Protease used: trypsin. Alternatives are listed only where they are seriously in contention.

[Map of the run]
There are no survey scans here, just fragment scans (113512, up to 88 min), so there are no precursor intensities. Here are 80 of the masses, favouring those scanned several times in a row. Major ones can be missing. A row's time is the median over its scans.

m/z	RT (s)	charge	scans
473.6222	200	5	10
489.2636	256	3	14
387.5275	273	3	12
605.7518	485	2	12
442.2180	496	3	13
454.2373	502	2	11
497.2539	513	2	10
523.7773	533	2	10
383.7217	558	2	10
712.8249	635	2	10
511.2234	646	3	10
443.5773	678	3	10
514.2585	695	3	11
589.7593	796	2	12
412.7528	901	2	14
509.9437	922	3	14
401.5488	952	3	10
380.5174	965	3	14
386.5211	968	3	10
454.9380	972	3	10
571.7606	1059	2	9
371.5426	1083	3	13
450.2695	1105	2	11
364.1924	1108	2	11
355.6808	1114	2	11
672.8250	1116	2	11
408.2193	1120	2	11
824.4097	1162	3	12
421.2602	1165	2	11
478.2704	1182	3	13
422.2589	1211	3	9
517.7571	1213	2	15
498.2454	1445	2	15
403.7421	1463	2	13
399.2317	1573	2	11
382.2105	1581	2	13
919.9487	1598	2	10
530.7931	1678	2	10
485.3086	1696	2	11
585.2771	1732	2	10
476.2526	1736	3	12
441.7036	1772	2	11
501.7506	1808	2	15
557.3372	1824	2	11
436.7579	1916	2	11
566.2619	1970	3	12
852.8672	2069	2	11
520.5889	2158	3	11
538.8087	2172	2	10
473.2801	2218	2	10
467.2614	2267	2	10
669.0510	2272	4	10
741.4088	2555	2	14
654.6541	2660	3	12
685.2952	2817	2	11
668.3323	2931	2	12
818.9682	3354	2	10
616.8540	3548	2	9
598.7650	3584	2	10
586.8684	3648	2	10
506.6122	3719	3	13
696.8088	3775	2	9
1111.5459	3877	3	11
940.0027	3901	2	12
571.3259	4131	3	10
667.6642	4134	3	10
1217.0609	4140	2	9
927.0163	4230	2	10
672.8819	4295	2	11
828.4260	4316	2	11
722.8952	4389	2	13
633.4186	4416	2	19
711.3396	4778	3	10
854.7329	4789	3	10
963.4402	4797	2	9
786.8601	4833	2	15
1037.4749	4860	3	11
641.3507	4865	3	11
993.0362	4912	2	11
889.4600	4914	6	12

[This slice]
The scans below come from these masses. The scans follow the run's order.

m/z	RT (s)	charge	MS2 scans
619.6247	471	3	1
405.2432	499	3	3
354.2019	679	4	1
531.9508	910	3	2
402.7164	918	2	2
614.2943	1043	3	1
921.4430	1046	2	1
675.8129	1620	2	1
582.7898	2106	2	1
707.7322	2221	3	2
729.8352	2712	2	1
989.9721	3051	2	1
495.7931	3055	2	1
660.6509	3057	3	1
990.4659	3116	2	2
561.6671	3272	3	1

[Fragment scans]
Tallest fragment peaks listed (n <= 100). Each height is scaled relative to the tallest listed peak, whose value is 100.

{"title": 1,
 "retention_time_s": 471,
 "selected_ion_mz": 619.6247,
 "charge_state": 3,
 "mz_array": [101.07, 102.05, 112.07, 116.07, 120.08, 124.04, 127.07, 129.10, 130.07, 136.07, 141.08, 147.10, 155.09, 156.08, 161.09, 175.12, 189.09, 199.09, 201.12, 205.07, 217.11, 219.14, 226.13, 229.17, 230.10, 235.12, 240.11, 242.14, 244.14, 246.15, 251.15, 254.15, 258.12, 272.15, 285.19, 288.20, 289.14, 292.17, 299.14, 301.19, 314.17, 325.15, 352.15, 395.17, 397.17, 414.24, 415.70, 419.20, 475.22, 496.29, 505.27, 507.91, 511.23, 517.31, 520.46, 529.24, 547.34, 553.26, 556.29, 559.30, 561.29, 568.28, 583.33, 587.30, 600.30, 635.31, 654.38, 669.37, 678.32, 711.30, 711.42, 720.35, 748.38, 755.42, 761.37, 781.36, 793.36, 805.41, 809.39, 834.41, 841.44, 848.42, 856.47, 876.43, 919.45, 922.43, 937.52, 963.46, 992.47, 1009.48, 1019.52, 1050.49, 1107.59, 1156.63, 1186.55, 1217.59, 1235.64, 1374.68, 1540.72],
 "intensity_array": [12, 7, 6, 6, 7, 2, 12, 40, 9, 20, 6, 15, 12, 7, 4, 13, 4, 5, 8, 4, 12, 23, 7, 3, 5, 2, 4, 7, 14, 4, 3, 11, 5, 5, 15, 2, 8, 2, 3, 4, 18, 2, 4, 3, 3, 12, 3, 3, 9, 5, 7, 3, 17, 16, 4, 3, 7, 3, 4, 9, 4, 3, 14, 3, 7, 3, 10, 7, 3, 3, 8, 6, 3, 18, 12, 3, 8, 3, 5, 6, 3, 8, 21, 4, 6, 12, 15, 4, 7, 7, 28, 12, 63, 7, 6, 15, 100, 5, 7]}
Peaks accounted for:
y1 +R 175.12
y2 +A 246.15
y4 +HI 496.29
y5 +S 583.33
y5(2+) 292.17
y6 +A 654.38
y7 +T 755.42
y8 +T 856.47
y9 +Y 1019.52
y14(2+) 793.36
y14(3+) 529.24
b4 419.20
y11-NH3 1217.59
y13-CH4SO 1374.68
y14-CH4SO(2+) 761.37
b3-H2O 254.15
imm(Q) 101.07
imm(Y) 136.07
Candidates:
* ASIM(ox)GM(ox)SQYTTASHIAR (prob. 99%)

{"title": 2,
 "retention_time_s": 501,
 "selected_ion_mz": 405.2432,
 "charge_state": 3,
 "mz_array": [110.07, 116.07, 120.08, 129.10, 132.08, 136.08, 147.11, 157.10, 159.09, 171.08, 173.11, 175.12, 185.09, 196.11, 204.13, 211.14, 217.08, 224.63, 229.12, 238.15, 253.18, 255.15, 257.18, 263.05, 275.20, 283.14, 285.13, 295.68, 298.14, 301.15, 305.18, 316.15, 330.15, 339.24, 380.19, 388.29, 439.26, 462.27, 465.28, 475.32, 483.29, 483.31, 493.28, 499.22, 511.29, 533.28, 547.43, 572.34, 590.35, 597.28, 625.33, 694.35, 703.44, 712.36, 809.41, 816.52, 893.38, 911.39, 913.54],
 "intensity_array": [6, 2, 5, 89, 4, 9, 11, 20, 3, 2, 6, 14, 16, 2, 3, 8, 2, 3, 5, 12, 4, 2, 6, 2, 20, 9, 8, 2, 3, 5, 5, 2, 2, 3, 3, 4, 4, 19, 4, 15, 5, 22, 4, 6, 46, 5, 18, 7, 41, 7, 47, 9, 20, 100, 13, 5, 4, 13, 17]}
Peaks accounted for: nothing assigned
Candidates: no reliable match

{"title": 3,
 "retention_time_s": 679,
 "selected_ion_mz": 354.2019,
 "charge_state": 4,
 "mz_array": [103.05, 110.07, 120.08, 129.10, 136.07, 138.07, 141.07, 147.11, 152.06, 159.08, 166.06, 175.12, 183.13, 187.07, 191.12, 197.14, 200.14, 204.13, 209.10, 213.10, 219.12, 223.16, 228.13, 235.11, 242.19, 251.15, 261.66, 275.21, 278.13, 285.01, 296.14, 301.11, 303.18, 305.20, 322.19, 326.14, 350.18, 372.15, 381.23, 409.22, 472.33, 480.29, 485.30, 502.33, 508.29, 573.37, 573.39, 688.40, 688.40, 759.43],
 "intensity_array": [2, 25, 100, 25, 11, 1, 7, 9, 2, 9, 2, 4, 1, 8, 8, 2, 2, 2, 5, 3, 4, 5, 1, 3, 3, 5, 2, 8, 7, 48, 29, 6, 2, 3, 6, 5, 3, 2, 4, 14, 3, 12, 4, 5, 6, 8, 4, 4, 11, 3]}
Peaks accounted for:
y1 +K 147.11
y2 +K 275.21
y4 +NI 502.33
y5 +A 573.37
y6 +D 688.40
y7 +A 759.43
b2 +SA 159.08
b3 +H 296.14
b4 +L 409.22
b5 +V 508.29
y1-H2O 129.10
b2-H2O 141.07
b3-H2O 278.13
a4 381.23
a5 480.29
internal AD 187.07
internal NI-CO 200.14
internal AH 209.10
internal HL-CO 223.16
internal NI 228.13
internal IK 242.19
internal HL 251.15
internal DAN 301.11
internal AHL 322.19
imm(H) 110.07
imm(F) 120.08
Candidates:
* SAHLVFADANIKK (prob. 99%)

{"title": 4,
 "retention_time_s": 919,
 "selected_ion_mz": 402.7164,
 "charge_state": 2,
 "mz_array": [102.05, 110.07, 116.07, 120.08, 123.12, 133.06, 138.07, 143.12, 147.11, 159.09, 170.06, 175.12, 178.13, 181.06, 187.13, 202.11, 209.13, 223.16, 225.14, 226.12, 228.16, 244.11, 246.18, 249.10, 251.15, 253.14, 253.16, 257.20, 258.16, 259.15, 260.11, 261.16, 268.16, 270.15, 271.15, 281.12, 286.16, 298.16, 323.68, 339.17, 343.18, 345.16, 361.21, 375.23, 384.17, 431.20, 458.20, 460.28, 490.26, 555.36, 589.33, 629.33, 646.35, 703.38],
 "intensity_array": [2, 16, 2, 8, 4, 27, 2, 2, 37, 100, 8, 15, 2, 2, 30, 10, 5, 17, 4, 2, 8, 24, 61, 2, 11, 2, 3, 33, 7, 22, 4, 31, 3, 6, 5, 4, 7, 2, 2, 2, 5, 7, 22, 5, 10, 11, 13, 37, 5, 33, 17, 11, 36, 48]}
Peaks accounted for:
y1 +K 147.11
y2 +V 246.18
y3 +D 361.21
y4 +V 460.28
y5 +W 646.35
y5(2+) 323.68
y6 +G 703.38
b3 +TGW 345.16
y5-NH3 629.33
y6-H2O(2+) 343.18
internal GWVD 458.20
Candidates:
* TGWVDVK (prob. 99%)

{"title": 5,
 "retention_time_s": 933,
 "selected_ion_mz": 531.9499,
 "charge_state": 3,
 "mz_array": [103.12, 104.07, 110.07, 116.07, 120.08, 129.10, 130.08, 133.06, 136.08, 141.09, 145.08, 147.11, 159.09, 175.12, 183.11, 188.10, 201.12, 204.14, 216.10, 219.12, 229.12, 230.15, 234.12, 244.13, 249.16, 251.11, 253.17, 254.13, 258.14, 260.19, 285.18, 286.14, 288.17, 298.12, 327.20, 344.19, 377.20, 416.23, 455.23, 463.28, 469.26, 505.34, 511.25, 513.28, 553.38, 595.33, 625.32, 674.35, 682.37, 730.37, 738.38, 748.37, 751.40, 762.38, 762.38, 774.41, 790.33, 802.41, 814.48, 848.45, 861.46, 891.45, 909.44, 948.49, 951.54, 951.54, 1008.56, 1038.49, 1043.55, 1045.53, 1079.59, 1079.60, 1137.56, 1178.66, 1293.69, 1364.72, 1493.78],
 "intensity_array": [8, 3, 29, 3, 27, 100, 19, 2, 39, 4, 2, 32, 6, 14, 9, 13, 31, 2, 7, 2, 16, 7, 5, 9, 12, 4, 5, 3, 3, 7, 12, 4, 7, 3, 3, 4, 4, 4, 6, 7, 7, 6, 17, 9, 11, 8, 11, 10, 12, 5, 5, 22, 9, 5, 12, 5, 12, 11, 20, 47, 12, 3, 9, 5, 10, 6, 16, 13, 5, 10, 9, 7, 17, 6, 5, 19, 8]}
Peaks accounted for:
y1 +K 147.11
y2 +I 260.19
y5 +SDY 625.32
y6 +H 762.38
y7 +F 909.44
y7(2+) 455.23
y8 +E 1038.49
y9 +V 1137.56
b2 +TK 230.15
b3 +N 344.19
y7-H2O 891.45
y12-NH3(2+) 738.38
internal NIV 327.20
imm(H) 110.07
imm(F) 120.08
imm(Y) 136.08
Candidates:
* TKNIVEFHSDYIK (prob. 99%)
Probably co-isolated: VEADVAGHGQEVLIR/3 at m/z 531.62, with b2 229.12, y7 814.48, y8 951.54, y9 1008.56, y10 1079.59, y11 1178.66, y12 1293.69, y13 1364.72, y14 1493.78

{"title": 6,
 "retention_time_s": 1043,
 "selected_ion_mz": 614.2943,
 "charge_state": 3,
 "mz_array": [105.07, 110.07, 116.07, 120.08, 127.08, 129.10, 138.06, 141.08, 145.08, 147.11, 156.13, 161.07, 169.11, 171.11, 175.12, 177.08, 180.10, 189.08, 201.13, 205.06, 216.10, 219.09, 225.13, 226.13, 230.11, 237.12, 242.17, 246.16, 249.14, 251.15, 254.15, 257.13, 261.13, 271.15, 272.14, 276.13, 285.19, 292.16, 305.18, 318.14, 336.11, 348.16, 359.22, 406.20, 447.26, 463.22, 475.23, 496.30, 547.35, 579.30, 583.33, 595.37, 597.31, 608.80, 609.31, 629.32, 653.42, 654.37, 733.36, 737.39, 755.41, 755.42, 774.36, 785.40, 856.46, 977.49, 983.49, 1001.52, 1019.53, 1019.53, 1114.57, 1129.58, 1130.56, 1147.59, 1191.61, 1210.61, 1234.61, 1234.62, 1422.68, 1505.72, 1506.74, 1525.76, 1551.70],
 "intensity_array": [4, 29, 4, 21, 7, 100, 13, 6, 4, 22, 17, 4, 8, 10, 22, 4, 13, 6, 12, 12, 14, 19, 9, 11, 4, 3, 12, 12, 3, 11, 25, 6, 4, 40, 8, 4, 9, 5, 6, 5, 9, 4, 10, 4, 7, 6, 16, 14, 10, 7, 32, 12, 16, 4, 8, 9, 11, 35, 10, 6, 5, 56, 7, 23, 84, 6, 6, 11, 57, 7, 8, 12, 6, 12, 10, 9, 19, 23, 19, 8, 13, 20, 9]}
Relative to scan 1, this peptide measures about 15.99 Da lighter. The peaks in common include that scan's y1, y2, y4, y5, y6, y7, y8 and y9.
Peaks accounted for:
y1 +R 175.12
y2 +A 246.16
y4 +HI 496.30
y5 +S 583.33
y6 +A 654.37
y7 +T 755.42
y8 +T 856.46
y9 +Y 1019.53
y10 +Q 1147.59
y11 +S 1234.62
y13 +GM 1422.68
y9-H2O 1001.52
y10-H2O 1129.58
y10-NH3 1130.56
y11-H2O(2+) 608.80
y14-CH4SO 1505.72
y14-H2O 1551.70
b3-H2O 254.15
internal M(ox)GM 336.11
internal SIM(ox) 348.16
imm(H) 110.07
Candidates:
* ASIM(ox)GMSQYTTASHIAR (prob. 95%)
* ASIMGM(ox)SQYTTASHIAR (prob. 5%)
The peaks do not settle the modification site.

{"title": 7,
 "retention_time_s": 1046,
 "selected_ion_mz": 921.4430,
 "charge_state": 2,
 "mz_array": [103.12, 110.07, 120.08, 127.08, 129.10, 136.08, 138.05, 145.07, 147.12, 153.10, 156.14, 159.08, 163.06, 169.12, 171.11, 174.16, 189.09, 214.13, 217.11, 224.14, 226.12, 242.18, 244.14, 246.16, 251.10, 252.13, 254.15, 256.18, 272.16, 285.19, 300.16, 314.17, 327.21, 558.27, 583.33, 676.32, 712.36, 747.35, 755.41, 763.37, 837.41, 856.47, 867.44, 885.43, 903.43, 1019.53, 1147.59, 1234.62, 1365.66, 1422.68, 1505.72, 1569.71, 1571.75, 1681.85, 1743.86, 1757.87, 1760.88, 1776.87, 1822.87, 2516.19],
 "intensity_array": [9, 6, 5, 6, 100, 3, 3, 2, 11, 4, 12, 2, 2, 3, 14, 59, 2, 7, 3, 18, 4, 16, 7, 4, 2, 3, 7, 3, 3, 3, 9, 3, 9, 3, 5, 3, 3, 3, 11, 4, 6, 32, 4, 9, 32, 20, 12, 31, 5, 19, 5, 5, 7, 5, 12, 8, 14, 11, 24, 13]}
Peaks accounted for:
y2 +AR 246.16
y5 +SHI 583.33
y7 +TA 755.41
y8 +T 856.47
y9 +Y 1019.53
y10 +Q 1147.59
y11 +S 1234.62
y12 +M 1365.66
y13 +G 1422.68
y14 +M(ox) 1569.71
y16(2+) +SI 885.43
b2 +AS 159.08
b3 +I 272.16
y14-CH4SO 1505.72
b3-H2O 254.15
imm(H) 110.07
imm(Y) 136.08
Candidates:
* ASIM(ox)GMSQYTTASHIAR isolated at M+1 (prob. 99%)

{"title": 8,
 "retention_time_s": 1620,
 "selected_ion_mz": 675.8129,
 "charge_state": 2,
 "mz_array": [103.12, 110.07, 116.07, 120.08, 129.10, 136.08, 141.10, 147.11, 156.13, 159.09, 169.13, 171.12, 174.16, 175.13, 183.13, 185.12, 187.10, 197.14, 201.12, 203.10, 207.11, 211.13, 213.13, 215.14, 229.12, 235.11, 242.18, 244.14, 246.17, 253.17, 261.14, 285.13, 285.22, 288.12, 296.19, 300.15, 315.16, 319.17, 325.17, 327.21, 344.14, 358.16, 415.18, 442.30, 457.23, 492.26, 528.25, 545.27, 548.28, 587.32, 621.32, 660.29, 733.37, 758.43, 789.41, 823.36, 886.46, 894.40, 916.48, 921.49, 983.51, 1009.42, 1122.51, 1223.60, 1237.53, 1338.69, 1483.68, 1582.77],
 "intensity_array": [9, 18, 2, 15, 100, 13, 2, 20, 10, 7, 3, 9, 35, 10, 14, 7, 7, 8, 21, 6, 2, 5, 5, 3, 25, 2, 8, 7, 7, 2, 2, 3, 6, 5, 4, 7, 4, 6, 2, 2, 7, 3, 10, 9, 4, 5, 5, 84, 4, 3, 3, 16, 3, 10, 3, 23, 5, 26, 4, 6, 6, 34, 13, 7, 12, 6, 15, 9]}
Peaks accounted for:
y3 +SGR 319.17
y5 +PE 545.27
y6 +D 660.29
y7 +Y 823.36
y8 +A 894.40
y9 +D 1009.42
y10 +I 1122.51
y11 +D 1237.53
b2 +ID 229.12
b4 +ID 457.23
y5-NH3 528.25
a2 201.12
internal DID 344.14
internal DIDA 415.18
imm(Y) 136.08
Candidates:
* IDIDAYDPESGR (prob. 99%)

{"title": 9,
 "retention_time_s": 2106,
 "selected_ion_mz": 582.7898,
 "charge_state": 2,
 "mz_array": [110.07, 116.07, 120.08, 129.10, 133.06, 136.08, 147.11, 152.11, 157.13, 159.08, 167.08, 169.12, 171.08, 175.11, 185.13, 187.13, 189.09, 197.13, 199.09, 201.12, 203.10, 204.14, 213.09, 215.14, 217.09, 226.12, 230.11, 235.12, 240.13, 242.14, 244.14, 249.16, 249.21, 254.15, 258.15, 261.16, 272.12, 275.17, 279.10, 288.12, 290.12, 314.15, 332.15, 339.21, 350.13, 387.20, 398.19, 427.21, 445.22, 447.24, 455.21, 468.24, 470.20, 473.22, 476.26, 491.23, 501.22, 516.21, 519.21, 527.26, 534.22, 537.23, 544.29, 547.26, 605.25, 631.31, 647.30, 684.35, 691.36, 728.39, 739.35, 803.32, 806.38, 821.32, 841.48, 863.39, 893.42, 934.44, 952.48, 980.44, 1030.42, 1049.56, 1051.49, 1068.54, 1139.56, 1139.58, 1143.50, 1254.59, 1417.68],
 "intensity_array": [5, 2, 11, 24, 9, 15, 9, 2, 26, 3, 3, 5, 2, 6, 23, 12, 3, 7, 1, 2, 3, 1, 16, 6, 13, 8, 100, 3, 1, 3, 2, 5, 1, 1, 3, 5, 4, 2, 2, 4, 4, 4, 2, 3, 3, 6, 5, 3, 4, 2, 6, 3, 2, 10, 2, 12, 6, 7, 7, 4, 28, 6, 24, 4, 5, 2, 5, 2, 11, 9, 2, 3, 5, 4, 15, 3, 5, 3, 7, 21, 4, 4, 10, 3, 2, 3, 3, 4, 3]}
Peaks accounted for:
y2 +NK 261.16
y3 +W 447.24
y4 +P 544.29
y5 +F 691.36
y6 +D 806.38
y7 +S 893.42
y8 +S 980.44
y9 +A 1051.49
b2 +LA 185.13
y4-NH3 527.26
b3-H2O 254.15
imm(F) 120.08
Candidates:
* LASSDFPWNK (prob. 99%)

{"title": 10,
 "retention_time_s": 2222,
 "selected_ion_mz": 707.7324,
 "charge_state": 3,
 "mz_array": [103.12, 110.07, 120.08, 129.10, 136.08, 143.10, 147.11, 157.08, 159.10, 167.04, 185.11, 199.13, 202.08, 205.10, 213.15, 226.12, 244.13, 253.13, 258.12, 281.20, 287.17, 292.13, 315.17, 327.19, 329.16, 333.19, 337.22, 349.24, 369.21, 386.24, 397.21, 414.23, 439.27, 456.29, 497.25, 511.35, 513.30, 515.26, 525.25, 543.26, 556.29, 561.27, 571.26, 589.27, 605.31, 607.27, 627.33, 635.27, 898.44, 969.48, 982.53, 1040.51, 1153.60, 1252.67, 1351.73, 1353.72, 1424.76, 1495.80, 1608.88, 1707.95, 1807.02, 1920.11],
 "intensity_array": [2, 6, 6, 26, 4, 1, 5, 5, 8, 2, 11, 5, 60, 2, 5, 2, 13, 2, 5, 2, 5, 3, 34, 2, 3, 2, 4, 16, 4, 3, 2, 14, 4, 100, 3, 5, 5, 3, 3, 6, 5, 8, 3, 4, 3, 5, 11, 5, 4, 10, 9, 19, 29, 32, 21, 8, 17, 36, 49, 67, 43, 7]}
Peaks accounted for:
y4 456.29
y9 982.53
y12 +TNR 1353.72
y13 +A 1424.76
y14 +A 1495.80
y15 +I 1608.88
y16 +V 1707.95
y17 +V 1807.02
y18 +I 1920.11
b2 +SN 202.08
b3 +I 315.17
b4 +V 414.23
b5 +V 513.30
y4-NH3 439.27
b4-NH3 397.21
a3 287.17
internal AAT-H2O 226.12
internal AAT 244.13
Candidates:
* SNIVVIAATNRPNSIDPALR (prob. 99%)

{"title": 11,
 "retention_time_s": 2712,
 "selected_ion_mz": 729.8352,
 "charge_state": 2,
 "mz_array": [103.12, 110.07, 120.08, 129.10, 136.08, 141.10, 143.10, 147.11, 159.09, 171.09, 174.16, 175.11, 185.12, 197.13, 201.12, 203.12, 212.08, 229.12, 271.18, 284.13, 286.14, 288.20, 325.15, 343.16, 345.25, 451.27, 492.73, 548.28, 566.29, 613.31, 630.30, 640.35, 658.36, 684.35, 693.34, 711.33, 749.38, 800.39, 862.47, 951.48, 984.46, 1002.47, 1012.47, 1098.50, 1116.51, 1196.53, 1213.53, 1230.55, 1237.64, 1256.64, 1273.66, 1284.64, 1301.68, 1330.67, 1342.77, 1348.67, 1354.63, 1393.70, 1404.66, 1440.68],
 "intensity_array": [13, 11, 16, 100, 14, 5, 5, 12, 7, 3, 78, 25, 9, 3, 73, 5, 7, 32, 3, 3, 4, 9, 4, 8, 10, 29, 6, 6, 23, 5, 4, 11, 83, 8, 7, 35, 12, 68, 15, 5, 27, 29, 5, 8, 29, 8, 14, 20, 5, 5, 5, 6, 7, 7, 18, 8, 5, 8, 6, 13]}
Peaks accounted for:
y2 +LR 288.20
y3 +Y 451.27
y4 +D 566.29
y6 +AY 800.39
y7 +W(ox) 1002.47
y8 +N 1116.51
y9 +N 1230.55
b2 +DL 229.12
b3 +N 343.16
y2-NH3 271.18
y4-H2O 548.28
y5-H2O 711.33
y7-H2O 984.46
y7-H2O(2+) 492.73
y8-H2O 1098.50
y9-NH3 1213.53
b3-H2O 325.15
a2 201.12
imm(Y) 136.08
imm(W) 159.09
Candidates:
* DLNNW(ox)AYDYLR (prob. 90%)

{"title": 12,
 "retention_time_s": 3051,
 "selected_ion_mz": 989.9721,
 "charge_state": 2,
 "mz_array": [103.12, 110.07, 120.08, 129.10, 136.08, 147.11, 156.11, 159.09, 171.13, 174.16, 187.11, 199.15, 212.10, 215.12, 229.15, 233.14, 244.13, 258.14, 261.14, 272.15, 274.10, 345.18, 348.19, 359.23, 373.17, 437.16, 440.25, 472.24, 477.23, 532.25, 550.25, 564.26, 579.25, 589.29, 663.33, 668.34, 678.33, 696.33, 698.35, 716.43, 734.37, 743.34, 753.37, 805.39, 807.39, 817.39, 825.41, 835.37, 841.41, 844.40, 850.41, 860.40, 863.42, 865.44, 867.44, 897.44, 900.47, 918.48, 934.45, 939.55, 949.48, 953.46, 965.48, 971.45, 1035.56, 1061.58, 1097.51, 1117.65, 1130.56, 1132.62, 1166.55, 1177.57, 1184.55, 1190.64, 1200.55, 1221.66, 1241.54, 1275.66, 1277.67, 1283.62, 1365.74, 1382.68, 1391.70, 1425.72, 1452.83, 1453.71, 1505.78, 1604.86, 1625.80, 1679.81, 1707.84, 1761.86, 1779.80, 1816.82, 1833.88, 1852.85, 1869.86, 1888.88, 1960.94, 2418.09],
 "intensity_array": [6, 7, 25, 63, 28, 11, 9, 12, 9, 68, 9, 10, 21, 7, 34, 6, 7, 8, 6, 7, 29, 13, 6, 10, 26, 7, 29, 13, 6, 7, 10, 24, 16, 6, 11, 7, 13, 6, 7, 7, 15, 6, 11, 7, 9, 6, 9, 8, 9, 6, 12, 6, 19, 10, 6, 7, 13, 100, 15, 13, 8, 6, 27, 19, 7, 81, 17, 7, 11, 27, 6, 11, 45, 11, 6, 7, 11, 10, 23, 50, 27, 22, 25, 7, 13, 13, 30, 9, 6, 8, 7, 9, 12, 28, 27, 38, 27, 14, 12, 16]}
Peaks accounted for:
y1 +K 147.11
y3 +SN 348.19
y4 +E 477.23
y5 +S 564.26
y6 +V 663.33
y7 +A 734.37
y8 +E 863.42
y9 +A 934.45
y10 +Y 1097.51
y11 +S 1184.55
y12 +V 1283.62
y13 +V 1382.68
y14 +A 1453.71
b7 696.33
y1-H2O 129.10
y11-H2O 1166.55
b6-H2O 579.25
b7-H2O 678.33
a7 668.34
imm(F) 120.08
imm(Y) 136.08
Candidates:
* FGYGTAVVSYAEAVSESNK (prob. 99%)

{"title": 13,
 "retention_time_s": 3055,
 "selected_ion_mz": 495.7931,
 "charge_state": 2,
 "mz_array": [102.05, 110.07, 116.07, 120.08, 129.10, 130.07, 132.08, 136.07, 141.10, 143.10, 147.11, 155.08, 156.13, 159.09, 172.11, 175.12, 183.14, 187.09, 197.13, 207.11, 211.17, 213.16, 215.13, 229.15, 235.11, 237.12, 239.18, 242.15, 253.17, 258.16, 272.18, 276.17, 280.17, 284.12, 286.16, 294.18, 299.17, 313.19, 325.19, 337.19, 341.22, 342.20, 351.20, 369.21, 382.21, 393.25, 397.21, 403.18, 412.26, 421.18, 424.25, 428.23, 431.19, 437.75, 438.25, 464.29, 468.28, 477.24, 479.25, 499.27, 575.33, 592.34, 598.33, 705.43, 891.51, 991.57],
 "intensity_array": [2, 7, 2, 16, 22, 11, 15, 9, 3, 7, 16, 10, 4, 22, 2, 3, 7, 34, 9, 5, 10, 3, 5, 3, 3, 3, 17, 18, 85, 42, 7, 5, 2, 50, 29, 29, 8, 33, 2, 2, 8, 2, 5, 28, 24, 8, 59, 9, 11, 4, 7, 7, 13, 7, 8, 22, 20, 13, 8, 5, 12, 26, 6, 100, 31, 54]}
Peaks accounted for:
y1 +K 147.11
y2 +F 294.18
y3 +V 393.25
y4 +A 464.29
y5 +Q 592.34
y6 +L 705.43
y7 +W 891.51
b2 +VW 286.16
b5 +LQA 598.33
y2-H2O 276.17
y7-NH3(2+) 437.75
a2 258.16
internal QAV 299.17
internal LQA 313.19
internal LQAV 412.26
internal WLQ 428.23
internal WLQA 499.27
imm(F) 120.08
imm(W) 159.09
Candidates:
* VWLQAVFK (prob. 99%)

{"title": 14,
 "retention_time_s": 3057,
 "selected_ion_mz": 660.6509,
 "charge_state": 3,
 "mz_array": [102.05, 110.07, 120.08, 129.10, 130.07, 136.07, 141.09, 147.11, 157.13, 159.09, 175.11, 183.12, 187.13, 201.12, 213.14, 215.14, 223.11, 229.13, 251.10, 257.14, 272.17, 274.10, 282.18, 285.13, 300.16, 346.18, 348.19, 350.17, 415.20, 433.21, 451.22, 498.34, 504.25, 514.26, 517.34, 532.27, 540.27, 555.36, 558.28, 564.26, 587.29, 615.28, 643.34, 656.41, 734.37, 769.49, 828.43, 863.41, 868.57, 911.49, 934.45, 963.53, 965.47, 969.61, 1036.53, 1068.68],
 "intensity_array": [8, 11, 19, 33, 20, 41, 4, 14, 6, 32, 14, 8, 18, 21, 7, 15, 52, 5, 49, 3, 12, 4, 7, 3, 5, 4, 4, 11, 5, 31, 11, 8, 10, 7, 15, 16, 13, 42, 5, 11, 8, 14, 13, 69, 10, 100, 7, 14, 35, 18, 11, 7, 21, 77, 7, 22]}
Peaks accounted for:
y3 +SNK 348.19
y5 +SE 564.26
y7 +AV 734.37
y8 +E 863.41
y9 +A 934.45
imm(E) 102.05
imm(F) 120.08
imm(Y) 136.07
Candidates:
* FGYGTAVVSYAEAVSESNK isolated at M+1 (prob. 65%)

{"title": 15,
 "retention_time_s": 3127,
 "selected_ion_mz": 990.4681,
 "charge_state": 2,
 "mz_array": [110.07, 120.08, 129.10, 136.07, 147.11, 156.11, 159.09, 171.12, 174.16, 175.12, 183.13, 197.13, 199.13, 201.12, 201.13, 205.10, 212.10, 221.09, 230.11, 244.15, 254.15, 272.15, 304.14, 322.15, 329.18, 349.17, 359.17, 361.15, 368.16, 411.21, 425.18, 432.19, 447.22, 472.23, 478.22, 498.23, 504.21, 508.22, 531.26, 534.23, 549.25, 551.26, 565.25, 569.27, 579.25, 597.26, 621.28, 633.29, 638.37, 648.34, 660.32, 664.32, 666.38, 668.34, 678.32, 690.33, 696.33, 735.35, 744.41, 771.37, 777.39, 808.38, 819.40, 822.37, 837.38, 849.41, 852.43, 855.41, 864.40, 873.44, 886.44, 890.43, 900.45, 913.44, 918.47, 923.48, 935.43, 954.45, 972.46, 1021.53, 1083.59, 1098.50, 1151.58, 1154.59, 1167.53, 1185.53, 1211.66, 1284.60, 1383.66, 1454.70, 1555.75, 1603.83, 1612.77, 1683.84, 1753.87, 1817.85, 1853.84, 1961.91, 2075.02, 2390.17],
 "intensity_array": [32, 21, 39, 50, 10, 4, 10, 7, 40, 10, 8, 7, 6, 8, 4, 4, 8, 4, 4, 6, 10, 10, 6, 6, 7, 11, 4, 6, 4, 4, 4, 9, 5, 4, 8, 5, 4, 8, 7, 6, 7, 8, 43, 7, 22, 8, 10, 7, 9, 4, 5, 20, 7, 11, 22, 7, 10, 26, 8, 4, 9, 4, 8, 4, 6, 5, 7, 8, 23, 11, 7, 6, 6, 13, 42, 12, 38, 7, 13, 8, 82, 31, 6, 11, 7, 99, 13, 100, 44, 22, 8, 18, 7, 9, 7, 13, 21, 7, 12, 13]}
Relative to scan 12, the neutral mass is about 0.99 Da heavier. Shared peaks include scan 12's b7 and y1. Shifted by that mass: scan 12's y3 to 349.17, y4 to 478.22, y5 to 565.25, y6 to 664.32, y7 to 735.35.
Peaks accounted for:
y1 +K 147.11
y3 +SN(deam) 349.17
y4 +E 478.22
y5 +S 565.25
y6 +V 664.32
y7 +A 735.35
y8 +E 864.40
y9 +A 935.43
y10 +Y 1098.50
y11 +S 1185.53
y12 +V 1284.60
y13 +V 1383.66
y14 +A 1454.70
y15 +T 1555.75
y16 +G 1612.77
b2 +FG 205.10
b3 +Y 368.16
b4 +G 425.18
b7 +TAV 696.33
y11-H2O 1167.53
b5-H2O 508.22
b6-H2O 579.25
b7-H2O 678.32
b8-H2O 777.39
a7 668.34
internal GTA-H2O 212.10
internal GY 221.09
internal GTA 230.11
internal GTAV 329.18
imm(F) 120.08
imm(Y) 136.07
Candidates:
* FGYGTAVVSYAEAVSESN(deam)K (prob. 98%)

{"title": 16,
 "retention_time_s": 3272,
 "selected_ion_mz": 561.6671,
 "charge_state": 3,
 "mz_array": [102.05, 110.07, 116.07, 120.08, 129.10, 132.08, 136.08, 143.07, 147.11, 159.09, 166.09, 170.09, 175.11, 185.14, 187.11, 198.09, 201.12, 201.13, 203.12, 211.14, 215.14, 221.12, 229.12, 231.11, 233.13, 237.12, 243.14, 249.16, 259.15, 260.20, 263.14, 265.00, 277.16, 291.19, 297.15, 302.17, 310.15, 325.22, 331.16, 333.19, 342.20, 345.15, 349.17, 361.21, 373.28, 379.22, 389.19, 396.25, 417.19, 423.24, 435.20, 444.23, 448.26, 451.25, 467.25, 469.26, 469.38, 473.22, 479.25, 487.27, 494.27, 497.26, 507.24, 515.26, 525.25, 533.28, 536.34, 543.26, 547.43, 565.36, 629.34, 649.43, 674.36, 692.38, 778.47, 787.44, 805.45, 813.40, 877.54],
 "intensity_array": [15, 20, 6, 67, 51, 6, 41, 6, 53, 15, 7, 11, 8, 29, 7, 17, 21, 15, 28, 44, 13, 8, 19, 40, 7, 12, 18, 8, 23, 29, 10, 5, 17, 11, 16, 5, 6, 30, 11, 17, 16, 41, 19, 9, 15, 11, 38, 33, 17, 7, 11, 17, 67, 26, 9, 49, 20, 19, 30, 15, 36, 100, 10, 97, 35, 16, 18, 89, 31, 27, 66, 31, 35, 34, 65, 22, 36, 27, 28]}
Peaks accounted for:
y1 +K 147.11
y2 +L 260.20
y3 +I 373.28
y4 +Y 536.34
y5 +L 649.43
y5(2+) 325.22
y6 +E 778.47
y7 +V 877.54
b5 494.27
b7 +PT 692.38
b8 +L 805.45
y1-H2O 129.10
b7-H2O 674.36
b8-H2O 787.44
internal AHT 310.15
internal LVE 342.20
imm(E) 102.05
imm(H) 110.07
imm(Y) 136.08
Candidates:
* ALAHTPTLVELYILK isolated at M+1 (prob. 99%)

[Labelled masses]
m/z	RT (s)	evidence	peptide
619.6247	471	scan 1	ASIM(ox)GM(ox)SQYTTASHIAR
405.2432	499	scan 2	unassigned
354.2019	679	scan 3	SAHLVFADANIKK
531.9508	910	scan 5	TKNIVEFHSDYIK
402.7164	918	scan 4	TGWVDVK
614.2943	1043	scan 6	ASIM(ox)GMSQYTTASHIAR (site uncertain)
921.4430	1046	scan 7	ASIM(ox)GMSQYTTASHIAR isolated at M+1
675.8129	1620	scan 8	IDIDAYDPESGR
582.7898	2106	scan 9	LASSDFPWNK
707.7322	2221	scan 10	SNIVVIAATNRPNSIDPALR
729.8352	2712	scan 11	DLNNW(ox)AYDYLR
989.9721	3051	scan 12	FGYGTAVVSYAEAVSESNK
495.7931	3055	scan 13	VWLQAVFK
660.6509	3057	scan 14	FGYGTAVVSYAEAVSESNK isolated at M+1 (uncertain)
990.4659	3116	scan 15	FGYGTAVVSYAEAVSESN(deam)K
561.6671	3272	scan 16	ALAHTPTLVELYILK isolated at M+1